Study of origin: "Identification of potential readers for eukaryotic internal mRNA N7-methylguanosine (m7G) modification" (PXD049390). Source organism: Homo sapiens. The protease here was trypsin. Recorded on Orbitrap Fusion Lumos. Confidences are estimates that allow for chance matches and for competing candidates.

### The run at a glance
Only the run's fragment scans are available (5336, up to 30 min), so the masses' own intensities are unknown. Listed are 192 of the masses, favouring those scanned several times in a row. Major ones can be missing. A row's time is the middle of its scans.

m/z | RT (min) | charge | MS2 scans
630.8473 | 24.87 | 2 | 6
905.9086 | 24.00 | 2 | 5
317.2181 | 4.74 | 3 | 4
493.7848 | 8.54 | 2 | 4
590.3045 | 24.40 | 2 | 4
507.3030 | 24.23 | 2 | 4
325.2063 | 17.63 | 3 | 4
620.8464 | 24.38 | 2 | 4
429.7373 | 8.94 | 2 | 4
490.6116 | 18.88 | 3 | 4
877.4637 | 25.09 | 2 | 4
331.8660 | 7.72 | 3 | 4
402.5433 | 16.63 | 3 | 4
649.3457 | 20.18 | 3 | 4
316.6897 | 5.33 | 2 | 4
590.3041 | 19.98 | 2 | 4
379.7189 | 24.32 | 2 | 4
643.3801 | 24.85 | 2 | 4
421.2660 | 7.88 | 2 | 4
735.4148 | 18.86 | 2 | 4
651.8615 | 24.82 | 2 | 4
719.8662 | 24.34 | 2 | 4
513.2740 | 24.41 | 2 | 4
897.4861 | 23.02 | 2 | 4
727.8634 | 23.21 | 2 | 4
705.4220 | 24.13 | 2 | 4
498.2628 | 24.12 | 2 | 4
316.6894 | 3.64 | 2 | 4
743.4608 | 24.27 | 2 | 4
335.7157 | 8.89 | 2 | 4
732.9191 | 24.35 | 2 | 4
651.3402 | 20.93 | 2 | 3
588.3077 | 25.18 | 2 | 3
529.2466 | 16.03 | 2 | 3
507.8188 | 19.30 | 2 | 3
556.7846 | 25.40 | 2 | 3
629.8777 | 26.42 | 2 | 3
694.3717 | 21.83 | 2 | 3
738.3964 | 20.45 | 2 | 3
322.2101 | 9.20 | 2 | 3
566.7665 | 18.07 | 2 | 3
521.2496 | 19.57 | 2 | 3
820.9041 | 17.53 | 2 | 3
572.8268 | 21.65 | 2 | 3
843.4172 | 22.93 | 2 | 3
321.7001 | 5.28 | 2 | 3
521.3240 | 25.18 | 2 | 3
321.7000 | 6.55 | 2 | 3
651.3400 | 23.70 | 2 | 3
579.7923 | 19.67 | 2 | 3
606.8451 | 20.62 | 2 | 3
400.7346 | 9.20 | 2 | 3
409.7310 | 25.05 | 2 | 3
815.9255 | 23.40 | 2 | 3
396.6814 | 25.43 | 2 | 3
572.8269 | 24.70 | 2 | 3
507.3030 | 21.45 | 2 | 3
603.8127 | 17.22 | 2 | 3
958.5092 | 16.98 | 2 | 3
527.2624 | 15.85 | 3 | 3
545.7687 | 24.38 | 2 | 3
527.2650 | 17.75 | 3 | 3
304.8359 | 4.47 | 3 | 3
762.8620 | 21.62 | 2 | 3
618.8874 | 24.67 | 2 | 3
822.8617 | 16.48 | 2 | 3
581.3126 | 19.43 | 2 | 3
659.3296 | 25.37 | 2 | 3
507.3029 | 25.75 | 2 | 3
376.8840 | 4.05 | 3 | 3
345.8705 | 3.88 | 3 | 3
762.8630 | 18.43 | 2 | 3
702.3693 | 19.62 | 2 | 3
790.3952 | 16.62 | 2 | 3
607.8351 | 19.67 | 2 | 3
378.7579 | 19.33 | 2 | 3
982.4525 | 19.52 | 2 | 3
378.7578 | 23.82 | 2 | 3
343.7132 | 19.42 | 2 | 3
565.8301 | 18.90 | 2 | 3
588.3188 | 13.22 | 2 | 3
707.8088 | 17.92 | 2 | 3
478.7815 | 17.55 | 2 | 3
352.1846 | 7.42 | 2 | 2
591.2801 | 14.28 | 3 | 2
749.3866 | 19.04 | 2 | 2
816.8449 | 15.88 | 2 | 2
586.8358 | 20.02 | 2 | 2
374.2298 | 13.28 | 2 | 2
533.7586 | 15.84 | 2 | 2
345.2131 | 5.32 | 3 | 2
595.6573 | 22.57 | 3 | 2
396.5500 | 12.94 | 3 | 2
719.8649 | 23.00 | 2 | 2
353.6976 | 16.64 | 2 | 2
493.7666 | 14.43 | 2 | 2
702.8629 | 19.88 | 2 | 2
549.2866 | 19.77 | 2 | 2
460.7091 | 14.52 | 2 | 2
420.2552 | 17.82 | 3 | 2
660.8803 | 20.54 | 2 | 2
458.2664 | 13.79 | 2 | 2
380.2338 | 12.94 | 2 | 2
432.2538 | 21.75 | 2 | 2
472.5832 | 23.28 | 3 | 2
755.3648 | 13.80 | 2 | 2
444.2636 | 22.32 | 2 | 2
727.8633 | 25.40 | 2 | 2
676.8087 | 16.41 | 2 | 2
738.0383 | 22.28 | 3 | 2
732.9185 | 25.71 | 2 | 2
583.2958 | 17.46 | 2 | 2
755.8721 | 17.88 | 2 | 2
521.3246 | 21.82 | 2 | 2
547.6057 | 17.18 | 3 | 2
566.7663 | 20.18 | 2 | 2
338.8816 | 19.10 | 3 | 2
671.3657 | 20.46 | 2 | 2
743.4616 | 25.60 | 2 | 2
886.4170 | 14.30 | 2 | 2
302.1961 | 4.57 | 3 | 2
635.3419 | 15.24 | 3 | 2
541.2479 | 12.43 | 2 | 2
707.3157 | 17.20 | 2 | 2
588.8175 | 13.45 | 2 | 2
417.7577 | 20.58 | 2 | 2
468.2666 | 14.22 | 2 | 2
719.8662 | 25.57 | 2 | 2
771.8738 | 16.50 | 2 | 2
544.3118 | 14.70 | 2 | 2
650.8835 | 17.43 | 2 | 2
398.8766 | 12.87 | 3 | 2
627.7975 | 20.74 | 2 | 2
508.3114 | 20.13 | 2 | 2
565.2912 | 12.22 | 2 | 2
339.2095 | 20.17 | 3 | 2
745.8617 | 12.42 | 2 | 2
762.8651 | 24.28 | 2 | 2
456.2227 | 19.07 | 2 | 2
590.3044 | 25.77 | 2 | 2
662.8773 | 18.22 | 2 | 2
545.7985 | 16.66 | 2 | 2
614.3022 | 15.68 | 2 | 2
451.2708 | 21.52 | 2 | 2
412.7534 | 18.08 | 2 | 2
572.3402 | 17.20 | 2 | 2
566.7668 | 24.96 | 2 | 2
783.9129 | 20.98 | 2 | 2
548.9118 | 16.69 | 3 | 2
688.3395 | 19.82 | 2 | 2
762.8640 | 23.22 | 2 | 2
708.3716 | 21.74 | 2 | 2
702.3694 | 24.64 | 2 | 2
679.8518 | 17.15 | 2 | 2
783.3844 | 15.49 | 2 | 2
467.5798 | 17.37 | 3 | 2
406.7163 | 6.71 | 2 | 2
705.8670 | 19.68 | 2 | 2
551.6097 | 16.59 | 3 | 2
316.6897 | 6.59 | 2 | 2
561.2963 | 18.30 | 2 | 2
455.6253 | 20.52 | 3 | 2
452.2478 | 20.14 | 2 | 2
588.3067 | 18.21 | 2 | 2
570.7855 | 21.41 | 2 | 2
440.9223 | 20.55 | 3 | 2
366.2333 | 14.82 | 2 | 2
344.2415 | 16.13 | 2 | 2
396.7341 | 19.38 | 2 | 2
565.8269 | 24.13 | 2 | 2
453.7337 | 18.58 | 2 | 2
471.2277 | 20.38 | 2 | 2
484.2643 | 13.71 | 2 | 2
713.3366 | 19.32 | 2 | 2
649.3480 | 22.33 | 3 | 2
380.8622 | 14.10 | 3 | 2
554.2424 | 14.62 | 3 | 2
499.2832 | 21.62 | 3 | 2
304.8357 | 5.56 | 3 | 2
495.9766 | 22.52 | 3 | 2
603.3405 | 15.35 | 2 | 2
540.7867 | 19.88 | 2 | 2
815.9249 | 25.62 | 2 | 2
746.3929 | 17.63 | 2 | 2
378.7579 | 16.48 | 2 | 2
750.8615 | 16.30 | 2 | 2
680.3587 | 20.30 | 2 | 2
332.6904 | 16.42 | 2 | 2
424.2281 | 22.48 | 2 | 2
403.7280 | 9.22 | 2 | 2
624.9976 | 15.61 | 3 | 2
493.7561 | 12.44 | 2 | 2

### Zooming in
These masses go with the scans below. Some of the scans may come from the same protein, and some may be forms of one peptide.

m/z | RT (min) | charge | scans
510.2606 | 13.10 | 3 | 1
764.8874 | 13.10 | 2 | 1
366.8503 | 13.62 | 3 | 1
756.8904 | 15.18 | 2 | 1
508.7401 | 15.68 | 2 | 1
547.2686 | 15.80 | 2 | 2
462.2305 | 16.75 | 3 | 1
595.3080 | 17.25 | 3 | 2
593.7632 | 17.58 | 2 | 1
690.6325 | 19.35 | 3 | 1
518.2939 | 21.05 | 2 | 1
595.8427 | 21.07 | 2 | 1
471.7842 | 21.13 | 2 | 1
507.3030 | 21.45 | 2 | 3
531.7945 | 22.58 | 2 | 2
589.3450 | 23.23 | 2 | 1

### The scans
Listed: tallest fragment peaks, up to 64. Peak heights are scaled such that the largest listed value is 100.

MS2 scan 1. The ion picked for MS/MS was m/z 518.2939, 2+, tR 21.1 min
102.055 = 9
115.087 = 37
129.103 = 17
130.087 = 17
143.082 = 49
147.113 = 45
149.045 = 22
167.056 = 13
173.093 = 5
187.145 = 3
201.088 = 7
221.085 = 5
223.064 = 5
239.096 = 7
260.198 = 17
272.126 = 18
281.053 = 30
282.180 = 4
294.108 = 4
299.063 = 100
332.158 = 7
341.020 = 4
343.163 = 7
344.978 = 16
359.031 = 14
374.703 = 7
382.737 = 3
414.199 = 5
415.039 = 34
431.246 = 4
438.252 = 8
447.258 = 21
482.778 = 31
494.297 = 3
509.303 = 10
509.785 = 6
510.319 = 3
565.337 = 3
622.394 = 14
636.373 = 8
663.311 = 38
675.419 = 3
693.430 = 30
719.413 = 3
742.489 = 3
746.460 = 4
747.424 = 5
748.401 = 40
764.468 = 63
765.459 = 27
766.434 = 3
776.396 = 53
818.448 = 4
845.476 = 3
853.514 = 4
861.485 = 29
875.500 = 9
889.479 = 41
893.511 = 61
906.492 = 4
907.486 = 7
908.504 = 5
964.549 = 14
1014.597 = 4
Candidate: not identified

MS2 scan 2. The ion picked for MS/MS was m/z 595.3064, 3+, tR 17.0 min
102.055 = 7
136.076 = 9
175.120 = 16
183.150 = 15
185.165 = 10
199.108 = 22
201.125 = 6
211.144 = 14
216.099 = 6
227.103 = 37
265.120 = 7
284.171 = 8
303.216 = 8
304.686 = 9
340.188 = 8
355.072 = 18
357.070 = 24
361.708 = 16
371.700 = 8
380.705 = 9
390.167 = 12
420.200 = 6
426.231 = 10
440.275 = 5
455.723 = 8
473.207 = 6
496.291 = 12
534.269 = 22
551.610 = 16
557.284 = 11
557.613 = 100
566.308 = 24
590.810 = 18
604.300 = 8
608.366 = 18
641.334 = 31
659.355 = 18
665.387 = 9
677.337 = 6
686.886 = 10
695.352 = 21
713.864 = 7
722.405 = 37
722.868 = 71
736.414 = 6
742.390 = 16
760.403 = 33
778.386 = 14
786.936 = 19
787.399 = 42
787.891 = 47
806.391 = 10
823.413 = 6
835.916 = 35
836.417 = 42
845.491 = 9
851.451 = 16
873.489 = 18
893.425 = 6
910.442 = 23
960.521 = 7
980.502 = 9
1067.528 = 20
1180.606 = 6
Candidate: LPEYTLSQ[+0.9840]EGGPAHKR
Confidence: confident, 99%
What each peak is: 102.06 (E immonium) | 136.08 (Y immonium) | 175.12 (y1) | 183.15 (a2) | 199.11 (int(PE-CO)) | 201.13 (int(LS)) | 211.14 (b2) | 227.10 (int(PE)) | 265.12 (int(YT)) | 303.22 (y2) | 304.69 (y5++) | 340.19 (b3) | 361.71 (y7++) | 390.17 (int(PEY)) | 426.23 (y8++) | 440.28 (y3) | 534.27 (y10++) | 557.61 (y15+++) | 590.81 (y11++) | 604.30 (b5) | 608.37 (y5) | 641.33 (y12++) | 665.39 (y6) | 713.86 (y13-H2O++) | 722.41 (y7) | 722.87 (y13++) | 778.39 (y14-H2O++) | 835.92 (y15++) | 836.42 (y15++ isotope) | 851.45 (y8) | 980.50 (y9) | 1067.53 (y10) | 1180.61 (y11)

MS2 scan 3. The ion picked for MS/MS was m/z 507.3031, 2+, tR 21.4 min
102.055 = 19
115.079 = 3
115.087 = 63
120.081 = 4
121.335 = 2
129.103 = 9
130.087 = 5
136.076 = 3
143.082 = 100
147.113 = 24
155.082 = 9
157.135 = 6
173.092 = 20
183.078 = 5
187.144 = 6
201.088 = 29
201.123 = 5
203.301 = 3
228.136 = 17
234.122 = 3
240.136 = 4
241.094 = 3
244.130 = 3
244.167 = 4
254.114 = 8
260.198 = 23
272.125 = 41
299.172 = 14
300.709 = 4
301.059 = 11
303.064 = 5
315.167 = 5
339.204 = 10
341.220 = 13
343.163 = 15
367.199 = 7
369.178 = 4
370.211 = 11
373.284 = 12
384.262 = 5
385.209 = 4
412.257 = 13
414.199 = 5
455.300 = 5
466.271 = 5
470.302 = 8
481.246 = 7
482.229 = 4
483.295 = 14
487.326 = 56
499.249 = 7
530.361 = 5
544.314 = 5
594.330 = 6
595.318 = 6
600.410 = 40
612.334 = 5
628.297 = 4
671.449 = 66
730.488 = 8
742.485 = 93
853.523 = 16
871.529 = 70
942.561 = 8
Candidate: AAEAAINILK
Confidence: confident, 99%
What each peak is: 102.06 (E immonium) | 115.09 (a2) | 129.10 (y1-H2O) | 130.09 (y1-NH3) | 143.08 (b2) | 147.11 (y1) | 173.09 (int(AE-CO)) | 183.08 (int(AE-H2O)) | 201.09 (int(AE)) | 228.14 (int(IN)) | 244.13 (a3) | 254.11 (b3-H2O) | 260.20 (y2) | 272.13 (b3) | 299.17 (int(AIN)) | 300.71 (y5++) | 315.17 (a4) | 341.22 (int(INI)) | 343.16 (b4) | 370.21 (int(AAIN)) | 373.28 (y3) | 385.21 (int(EAAI)) | 412.26 (int(AINI)) | 414.20 (b5) | 470.30 (y4-NH3) | 487.33 (y4) | 600.41 (y5) | 671.45 (y6) | 742.49 (y7) | 853.52 (y8-H2O) | 871.53 (y8) | 942.56 (y9)

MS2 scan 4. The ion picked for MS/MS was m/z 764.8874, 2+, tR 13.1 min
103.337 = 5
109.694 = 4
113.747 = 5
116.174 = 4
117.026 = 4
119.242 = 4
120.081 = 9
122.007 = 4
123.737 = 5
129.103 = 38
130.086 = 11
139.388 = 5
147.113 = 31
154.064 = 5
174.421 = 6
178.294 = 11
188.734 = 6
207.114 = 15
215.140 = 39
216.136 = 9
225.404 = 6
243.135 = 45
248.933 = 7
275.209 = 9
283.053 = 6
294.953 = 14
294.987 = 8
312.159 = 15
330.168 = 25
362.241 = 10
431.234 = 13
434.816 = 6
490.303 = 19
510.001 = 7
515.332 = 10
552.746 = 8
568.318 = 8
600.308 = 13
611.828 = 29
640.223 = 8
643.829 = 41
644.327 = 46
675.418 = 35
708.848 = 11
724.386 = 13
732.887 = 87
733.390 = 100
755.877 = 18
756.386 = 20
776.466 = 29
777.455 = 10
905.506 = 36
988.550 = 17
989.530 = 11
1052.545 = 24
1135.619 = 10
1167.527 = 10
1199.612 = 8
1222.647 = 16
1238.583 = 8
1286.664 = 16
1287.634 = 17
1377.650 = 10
Candidate: LESFM[+15.9949]ETGKGASKK
Confidence: confident, 99%
What each peak is: 120.08 (F immonium) | 129.10 (y1-H2O) | 130.09 (y1-NH3) | 147.11 (y1) | 215.14 (a2) | 216.14 (int(SK)) | 243.14 (b2) | 275.21 (y2) | 312.16 (b3-H2O) | 330.17 (b3) | 362.24 (y3) | 490.30 (y5) | 600.31 (y11++) | 611.83 (y12-CH4SO++) | 643.83 (y12++) | 644.33 (y12++ isotope) | 675.42 (y7) | 732.89 (prec-CH4SO++) | 733.39 (prec-CH4SO++ isotope) | 755.88 (prec-H2O++) | 776.47 (y8) | 905.51 (y9) | 988.55 (y10-CH4SO) | 1052.55 (y10) | 1135.62 (y11-CH4SO) | 1167.53 (b11) | 1199.61 (y11) | 1222.65 (y12-CH4SO)

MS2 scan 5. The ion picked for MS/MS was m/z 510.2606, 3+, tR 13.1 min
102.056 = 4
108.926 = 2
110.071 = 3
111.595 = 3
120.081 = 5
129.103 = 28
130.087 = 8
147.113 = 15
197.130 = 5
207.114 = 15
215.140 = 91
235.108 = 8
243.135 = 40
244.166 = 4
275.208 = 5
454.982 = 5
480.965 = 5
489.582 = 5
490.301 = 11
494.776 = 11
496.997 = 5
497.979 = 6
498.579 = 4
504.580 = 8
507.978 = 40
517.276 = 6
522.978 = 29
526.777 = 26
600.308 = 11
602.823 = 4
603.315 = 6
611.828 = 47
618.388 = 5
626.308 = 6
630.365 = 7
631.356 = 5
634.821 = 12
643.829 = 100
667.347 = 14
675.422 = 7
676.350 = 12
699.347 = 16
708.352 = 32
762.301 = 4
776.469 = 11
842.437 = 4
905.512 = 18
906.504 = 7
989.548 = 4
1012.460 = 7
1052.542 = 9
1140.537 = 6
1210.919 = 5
Same neutral mass as scan 4, at another charge and at about the same time. Shared peaks include that scan's y2, y5, y7, y8, y9, y10, y11++ and y12++.
Candidate: LESFM[+15.9949]ETGKGASKK
Confidence: confident, 99%
What each peak is: 102.06 (E immonium) | 120.08 (F immonium) | 129.10 (y1-H2O) | 130.09 (y1-NH3) | 147.11 (y1) | 207.11 (int(SF-CO)) | 215.14 (a2) | 235.11 (int(SF)) | 243.14 (b2) | 275.21 (y2) | 490.30 (y5) | 494.78 (y10-CH4SO++) | 504.58 (prec-NH3+++) | 526.78 (y10++) | 600.31 (y11++) | 611.83 (y12-CH4SO++) | 618.39 (y6) | 634.82 (y12-H2O++) | 643.83 (y12++) | 675.42 (y7) | 676.35 (y13-CH4SO++) | 699.35 (y13-H2O++) | 708.35 (y13++) | 776.47 (y8) | 905.51 (y9) | 1052.54 (y10)

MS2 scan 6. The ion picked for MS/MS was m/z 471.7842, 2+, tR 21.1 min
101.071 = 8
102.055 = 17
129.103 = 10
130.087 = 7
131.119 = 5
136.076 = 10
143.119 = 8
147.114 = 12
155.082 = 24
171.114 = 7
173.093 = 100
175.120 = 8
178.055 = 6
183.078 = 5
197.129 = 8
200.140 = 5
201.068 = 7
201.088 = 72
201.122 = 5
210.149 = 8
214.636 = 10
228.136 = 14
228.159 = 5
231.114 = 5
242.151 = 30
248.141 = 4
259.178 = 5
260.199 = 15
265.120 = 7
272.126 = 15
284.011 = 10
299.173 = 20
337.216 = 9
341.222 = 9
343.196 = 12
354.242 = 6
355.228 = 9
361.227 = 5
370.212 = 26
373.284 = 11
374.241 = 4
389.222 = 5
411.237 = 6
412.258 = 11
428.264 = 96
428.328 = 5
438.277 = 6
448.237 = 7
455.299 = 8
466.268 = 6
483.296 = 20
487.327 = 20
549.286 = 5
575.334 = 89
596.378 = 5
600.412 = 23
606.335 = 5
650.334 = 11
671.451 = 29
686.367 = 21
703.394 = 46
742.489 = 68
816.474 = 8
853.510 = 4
Compared with scan 3, the neutral mass is about 71.04 Da lighter. Recurring here: that scan's y1, y2, y3, y4, y5, y6 and y7. Shifted by that mass: scan 3's b3 to 201.09 (b2 here), b4 to 272.13 (b3 here).
Candidate: AEAAINILK
Confidence: confident, 99%
What each peak is: 102.06 (E immonium) | 129.10 (y1-H2O) | 130.09 (y1-NH3) | 147.11 (y1) | 173.09 (a2) | 183.08 (b2-H2O) | 201.09 (b2) | 260.20 (y2) | 272.13 (b3) | 299.17 (int(AIN)) | 341.22 (int(INI)) | 370.21 (int(AAIN)) | 373.28 (y3) | 412.26 (int(AINI)) | 487.33 (y4) | 600.41 (y5) | 671.45 (y6) | 742.49 (y7)

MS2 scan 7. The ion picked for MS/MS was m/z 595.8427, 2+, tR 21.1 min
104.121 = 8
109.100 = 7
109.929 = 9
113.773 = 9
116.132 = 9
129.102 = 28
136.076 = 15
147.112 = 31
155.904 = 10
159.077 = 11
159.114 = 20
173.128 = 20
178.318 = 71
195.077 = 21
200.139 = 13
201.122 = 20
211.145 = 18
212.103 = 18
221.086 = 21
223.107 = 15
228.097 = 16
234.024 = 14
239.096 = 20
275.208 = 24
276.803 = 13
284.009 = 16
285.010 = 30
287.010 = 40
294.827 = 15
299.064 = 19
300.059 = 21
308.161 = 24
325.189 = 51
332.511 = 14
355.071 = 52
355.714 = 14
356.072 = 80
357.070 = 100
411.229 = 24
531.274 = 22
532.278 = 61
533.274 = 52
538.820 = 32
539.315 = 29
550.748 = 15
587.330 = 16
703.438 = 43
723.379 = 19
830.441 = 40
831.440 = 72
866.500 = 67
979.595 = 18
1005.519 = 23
Candidate: NPIYSLIDKK
Confidence: confident, 99%
What each peak is: 129.10 (y1-H2O) | 136.08 (Y immonium) | 147.11 (y1) | 195.08 (b2-NH3) | 212.10 (b2) | 275.21 (y2) | 308.16 (b3-NH3) | 325.19 (b3) | 538.82 (y9++) | 587.33 (prec-NH3++) | 703.44 (y6) | 866.50 (y7) | 979.60 (y8)

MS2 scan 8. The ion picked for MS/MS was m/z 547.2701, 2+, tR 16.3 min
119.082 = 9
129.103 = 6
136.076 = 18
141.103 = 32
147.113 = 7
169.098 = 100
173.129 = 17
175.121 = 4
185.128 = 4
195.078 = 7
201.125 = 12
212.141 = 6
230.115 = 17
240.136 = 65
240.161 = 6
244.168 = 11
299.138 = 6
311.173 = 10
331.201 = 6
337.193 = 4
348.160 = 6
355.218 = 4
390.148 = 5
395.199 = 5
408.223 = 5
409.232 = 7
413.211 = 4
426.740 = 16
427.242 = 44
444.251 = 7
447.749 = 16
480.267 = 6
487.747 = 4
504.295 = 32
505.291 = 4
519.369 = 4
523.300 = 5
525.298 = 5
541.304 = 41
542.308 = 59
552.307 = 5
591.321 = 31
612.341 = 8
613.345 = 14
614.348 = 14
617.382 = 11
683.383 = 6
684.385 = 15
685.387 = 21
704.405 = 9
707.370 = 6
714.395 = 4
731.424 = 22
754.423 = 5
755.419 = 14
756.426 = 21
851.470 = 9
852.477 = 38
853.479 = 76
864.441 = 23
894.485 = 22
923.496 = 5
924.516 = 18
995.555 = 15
Candidate: TQC[+57.0215]IPYSPK
Confidence: probable, 90%
What each peak is: 129.10 (y1-H2O) | 136.08 (Y immonium) | 147.11 (y1) | 230.12 (b2) | 244.17 (y2) | 331.20 (y3) | 390.15 (b3) | 487.75 (y8-H2O++) | 591.32 (y5) | 704.41 (y6) | 864.44 (y7)
Further peaks fit a co-eluting peptide: SLYNLGGSKR (2+), giving 175.12 (y1) | 201.13 (b2) | 504.30 (y5) | 617.38 (y6) | 731.42 (y7) | 894.49 (y8)

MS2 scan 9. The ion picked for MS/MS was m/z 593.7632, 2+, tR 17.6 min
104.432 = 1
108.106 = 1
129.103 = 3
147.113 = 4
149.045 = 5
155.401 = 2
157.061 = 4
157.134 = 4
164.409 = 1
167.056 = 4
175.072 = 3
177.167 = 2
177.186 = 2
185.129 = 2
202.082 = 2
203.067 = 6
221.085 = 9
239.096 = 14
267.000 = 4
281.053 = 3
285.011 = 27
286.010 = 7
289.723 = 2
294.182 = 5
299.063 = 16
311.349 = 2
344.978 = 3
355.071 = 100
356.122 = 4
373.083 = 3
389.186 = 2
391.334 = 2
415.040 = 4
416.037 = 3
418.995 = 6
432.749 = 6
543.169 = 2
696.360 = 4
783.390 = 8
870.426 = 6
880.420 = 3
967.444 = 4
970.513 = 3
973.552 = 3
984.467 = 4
Candidate: SDNSSDSSLFK
Confidence: probable, 90%
What each peak is: 129.10 (y1-H2O) | 147.11 (y1) | 175.07 (a2) | 203.07 (b2) | 294.18 (y2) | 696.36 (y6) | 783.39 (y7) | 870.43 (y8) | 967.44 (y9-NH3) | 984.47 (y9)

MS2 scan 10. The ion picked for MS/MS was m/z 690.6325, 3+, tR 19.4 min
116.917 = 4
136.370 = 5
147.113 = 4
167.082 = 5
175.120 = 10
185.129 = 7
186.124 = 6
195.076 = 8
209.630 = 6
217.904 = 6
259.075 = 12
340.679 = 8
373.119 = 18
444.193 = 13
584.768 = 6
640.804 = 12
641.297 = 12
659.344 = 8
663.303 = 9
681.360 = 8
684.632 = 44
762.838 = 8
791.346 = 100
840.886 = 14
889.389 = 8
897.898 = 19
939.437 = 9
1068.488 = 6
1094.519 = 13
Candidate: QM[+15.9949]NVGEDLENEDFDSRR
Confidence: confident, 99%
What each peak is: 175.12 (y1) | 209.63 (y3++) | 259.08 (b2-NH3) | 340.68 (y5++) | 373.12 (b3-NH3) | 640.80 (y10++) | 684.63 (prec-H2O+++) | 762.84 (y12++) | 791.35 (y13++) | 840.89 (y14++) | 889.39 (y15-NH3++) | 897.90 (y15++)

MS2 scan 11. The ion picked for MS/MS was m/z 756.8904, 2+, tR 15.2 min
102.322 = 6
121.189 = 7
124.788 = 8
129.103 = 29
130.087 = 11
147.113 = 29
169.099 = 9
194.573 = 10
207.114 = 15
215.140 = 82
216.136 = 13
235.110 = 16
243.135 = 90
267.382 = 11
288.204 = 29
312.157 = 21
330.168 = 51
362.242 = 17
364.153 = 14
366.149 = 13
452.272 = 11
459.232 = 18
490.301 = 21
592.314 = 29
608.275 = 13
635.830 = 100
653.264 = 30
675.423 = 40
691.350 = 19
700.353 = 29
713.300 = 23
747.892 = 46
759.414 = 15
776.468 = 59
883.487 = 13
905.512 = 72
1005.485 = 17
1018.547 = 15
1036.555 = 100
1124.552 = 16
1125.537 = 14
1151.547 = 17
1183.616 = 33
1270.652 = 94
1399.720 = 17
Relative to scan 5, this peptide measures about 15.99 Da lighter. Recurring here: scan 5's b2, y1, y5, y7, y8 and y9. Moved by the same mass, divided by the ion's charge: scan 5's y10 to 1036.56, y11++ to 592.31, y12++ to 635.83, y13++ to 700.35.
Candidate: LESFMETGKGASKK
Confidence: confident, 99%
What each peak is: 129.10 (y1-H2O) | 130.09 (y1-NH3) | 147.11 (y1) | 207.11 (int(SF-CO)) | 215.14 (a2) | 216.14 (int(SK)) | 235.11 (int(SF)) | 243.14 (b2) | 312.16 (b3-H2O) | 330.17 (b3) | 362.24 (y3) | 364.15 (int(ESF)) | 366.15 (int(SFM)) | 459.23 (b4-H2O) | 490.30 (y5) | 592.31 (y11++) | 608.28 (b5) | 635.83 (y12++) | 675.42 (y7) | 691.35 (y13-H2O++) | 700.35 (y13++) | 747.89 (prec-H2O++) | 776.47 (y8) | 905.51 (y9) | 1005.49 (b9-H2O) | 1018.55 (y10-H2O) | 1036.56 (y10) | 1151.55 (b11) | 1183.62 (y11) | 1270.65 (y12)

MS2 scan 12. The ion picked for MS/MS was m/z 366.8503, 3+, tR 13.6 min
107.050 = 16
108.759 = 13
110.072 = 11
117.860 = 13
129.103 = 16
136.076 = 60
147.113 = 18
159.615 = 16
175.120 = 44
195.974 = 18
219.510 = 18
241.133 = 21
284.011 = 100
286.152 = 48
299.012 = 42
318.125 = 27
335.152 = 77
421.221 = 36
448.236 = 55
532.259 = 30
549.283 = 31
Candidate: REYTTIC[+57.0215]R
Confidence: confident, 99%
What each peak is: 136.08 (Y immonium) | 175.12 (y1) | 286.15 (b2) | 318.13 (y2-NH3) | 335.15 (y2) | 421.22 (a3) | 448.24 (y3) | 532.26 (b4-H2O) | 549.28 (y4)

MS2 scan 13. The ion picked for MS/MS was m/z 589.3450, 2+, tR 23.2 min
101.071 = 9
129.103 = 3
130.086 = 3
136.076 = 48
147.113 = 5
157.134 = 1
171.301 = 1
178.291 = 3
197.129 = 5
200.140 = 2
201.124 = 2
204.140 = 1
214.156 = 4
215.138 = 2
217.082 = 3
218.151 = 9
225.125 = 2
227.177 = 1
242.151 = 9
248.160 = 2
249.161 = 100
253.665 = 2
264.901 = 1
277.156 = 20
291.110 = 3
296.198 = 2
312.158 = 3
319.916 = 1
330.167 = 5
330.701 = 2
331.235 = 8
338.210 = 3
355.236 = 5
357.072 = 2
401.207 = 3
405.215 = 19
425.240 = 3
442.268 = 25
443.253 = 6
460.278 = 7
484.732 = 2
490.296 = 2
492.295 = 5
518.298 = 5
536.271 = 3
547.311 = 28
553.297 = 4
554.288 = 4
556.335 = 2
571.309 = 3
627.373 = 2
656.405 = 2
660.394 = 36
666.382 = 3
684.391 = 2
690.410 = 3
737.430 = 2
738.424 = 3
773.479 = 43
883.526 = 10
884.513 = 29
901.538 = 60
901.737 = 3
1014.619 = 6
Candidate: YIQLLSEIAK
Confidence: confident, 99%
What each peak is: 101.07 (Q immonium) | 129.10 (y1-H2O) | 130.09 (y1-NH3) | 136.08 (Y immonium) | 147.11 (y1) | 200.14 (y2-H2O) | 201.12 (y2-NH3) | 214.16 (int(IQ-CO)) | 217.08 (int(SE)) | 218.15 (y2) | 227.18 (int(LL)) | 242.15 (int(IQ)) | 249.16 (a2) | 277.16 (b2) | 312.16 (int(LSE-H2O)) | 330.17 (int(LSE)) | 330.70 (y6++) | 331.24 (y3) | 355.24 (int(IQL)) | 401.21 (int(SEIA)) | 405.22 (b3) | 442.27 (y4-H2O) | 443.25 (y4-NH3) | 460.28 (y4) | 518.30 (b4) | 547.31 (y5) | 660.39 (y6) | 773.48 (y7) | 883.53 (y8-H2O) | 884.51 (y8-NH3) | 901.54 (y8) | 1014.62 (y9)

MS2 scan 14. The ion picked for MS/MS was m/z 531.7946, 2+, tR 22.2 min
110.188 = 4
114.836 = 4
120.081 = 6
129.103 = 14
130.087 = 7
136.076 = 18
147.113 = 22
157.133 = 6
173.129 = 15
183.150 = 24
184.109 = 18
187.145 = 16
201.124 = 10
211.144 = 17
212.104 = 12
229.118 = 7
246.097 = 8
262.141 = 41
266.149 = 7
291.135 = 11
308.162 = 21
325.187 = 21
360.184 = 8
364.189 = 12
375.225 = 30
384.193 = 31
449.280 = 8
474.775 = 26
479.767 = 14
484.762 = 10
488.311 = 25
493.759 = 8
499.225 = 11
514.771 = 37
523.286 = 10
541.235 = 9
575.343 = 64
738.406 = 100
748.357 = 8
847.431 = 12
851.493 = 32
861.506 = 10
Relative to scan 7, this peptide measures about 128.10 Da lighter. Recurring here: scan 7's b2, b3 and y1. Moved by the same mass, divided by the ion's charge: that scan's y6 to 575.34 (y5 here), y7 to 738.41 (y6 here), y8 to 851.49 (y7 here), y9++ to 474.78 (y8++ here).
Candidate: NPIYSLIDK
Confidence: confident, 99%
What each peak is: 129.10 (y1-H2O) | 130.09 (y1-NH3) | 136.08 (Y immonium) | 147.11 (y1) | 173.13 (int(SL-CO)) | 183.15 (int(PI-CO)) | 184.11 (a2) | 201.12 (int(SL)) | 211.14 (int(PI)) | 212.10 (b2) | 229.12 (int(ID)) | 262.14 (y2) | 308.16 (b3-NH3) | 325.19 (b3) | 364.19 (int(IYS)) | 375.23 (y3) | 474.78 (y8++) | 488.31 (y4) | 523.29 (prec-NH3++) | 575.34 (y5) | 738.41 (y6) | 851.49 (y7)

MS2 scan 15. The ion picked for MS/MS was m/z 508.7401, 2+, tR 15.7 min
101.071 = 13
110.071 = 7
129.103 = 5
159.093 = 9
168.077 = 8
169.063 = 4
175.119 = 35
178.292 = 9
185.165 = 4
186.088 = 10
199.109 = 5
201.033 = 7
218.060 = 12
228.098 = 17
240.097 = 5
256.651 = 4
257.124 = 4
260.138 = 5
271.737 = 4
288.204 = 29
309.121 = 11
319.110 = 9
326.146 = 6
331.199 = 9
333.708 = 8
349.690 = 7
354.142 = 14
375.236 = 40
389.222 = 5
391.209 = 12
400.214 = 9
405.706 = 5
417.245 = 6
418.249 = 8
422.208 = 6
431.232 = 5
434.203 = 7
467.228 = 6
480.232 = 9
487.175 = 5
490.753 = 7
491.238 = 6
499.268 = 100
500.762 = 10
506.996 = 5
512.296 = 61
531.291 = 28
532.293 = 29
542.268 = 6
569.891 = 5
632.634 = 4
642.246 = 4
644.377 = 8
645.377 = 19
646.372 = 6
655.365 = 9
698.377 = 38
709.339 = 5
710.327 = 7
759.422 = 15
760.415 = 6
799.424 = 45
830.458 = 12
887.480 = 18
Candidate: GC[+57.0215]TWHSLR
Confidence: confident, 99%
What each peak is: 110.07 (H immonium) | 159.09 (W immonium) | 175.12 (y1) | 218.06 (b2) | 256.65 (y4++) | 288.20 (y2) | 319.11 (b3) | 349.69 (y5++) | 375.24 (y3) | 391.21 (y6-H2O++) | 400.21 (y6++) | 480.23 (y7++) | 487.18 (b4-H2O) | 512.30 (y4) | 642.25 (b5) | 698.38 (y5) | 799.42 (y6)

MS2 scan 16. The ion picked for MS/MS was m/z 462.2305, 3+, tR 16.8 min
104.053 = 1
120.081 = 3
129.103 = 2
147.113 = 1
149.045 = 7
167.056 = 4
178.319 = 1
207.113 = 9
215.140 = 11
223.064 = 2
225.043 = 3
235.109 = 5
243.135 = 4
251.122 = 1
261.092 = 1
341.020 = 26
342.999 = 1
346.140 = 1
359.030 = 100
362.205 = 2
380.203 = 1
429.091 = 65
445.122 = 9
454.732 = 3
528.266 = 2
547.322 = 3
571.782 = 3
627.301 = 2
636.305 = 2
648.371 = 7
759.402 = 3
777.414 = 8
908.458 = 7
Compared with scan 11, the neutral mass is about 128.10 Da lighter. The peaks in common include that scan's b2 and y1. Shifted by that mass: scan 11's y5 to 362.21 (y4 here), y7 to 547.32 (y6 here), y8 to 648.37 (y7 here), y9 to 777.41 (y8 here), y10 to 908.46 (y9 here).
Candidate: LESFMETGKGASK
Confidence: confident, 99%
What each peak is: 104.05 (M immonium) | 120.08 (F immonium) | 129.10 (y1-H2O) | 147.11 (y1) | 215.14 (a2) | 243.14 (b2) | 362.21 (y4) | 380.20 (y8-H2O++) | 454.73 (y9++) | 528.27 (y10++) | 547.32 (y6) | 571.78 (y11++) | 627.30 (y12-H2O++) | 636.31 (y12++) | 648.37 (y7) | 759.40 (y8-H2O) | 777.41 (y8) | 908.46 (y9)

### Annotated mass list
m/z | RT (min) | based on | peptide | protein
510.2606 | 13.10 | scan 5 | LESFM[+15.9949]ETGKGASKK | PRKRA
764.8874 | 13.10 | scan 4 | LESFM[+15.9949]ETGKGASKK | PRKRA
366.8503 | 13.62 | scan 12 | REYTTIC[+57.0215]R | PRKRA
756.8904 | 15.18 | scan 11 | LESFMETGKGASKK | PRKRA
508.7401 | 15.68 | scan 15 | GC[+57.0215]TWHSLR | PRKRA
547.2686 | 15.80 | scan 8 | TQC[+57.0215]IPYSPK | TAF1D
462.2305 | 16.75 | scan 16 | LESFMETGKGASK | PRKRA
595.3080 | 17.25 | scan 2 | LPEYTLSQ[+0.9840]EGGPAHKR | PRKRA
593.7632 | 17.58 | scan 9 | SDNSSDSSLFK | TAF1D
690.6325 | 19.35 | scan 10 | QM[+15.9949]NVGEDLENEDFDSRR | TAF1D
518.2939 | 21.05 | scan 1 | unknown | -
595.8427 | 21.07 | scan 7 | NPIYSLIDKK | TAF1D
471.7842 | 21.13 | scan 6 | AEAAINILK | PRKRA
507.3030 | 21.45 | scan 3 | AAEAAINILK | PRKRA
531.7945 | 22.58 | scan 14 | NPIYSLIDK | TAF1D
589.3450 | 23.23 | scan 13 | YIQLLSEIAK | PRKRA

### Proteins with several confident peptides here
- Scans 2, 3, 4, 5, 6, 11, 12, 13, 15 and 16: 8 peptides of Interferon-inducible double-stranded RNA-dependent protein kinase activator A (PRKRA, O75569). These scans cover residues 91-100, 142-178, 212-219 and 241-250 of its 313 residues.
- Scans 7, 8, 9, 10 and 14: 5 peptides of TATA box-binding protein-associated factor RNA polymerase I subunit D (TAF1D, Q9H5J8). These scans cover residues 23-42, 114-123 and 179-195 of its 278 residues.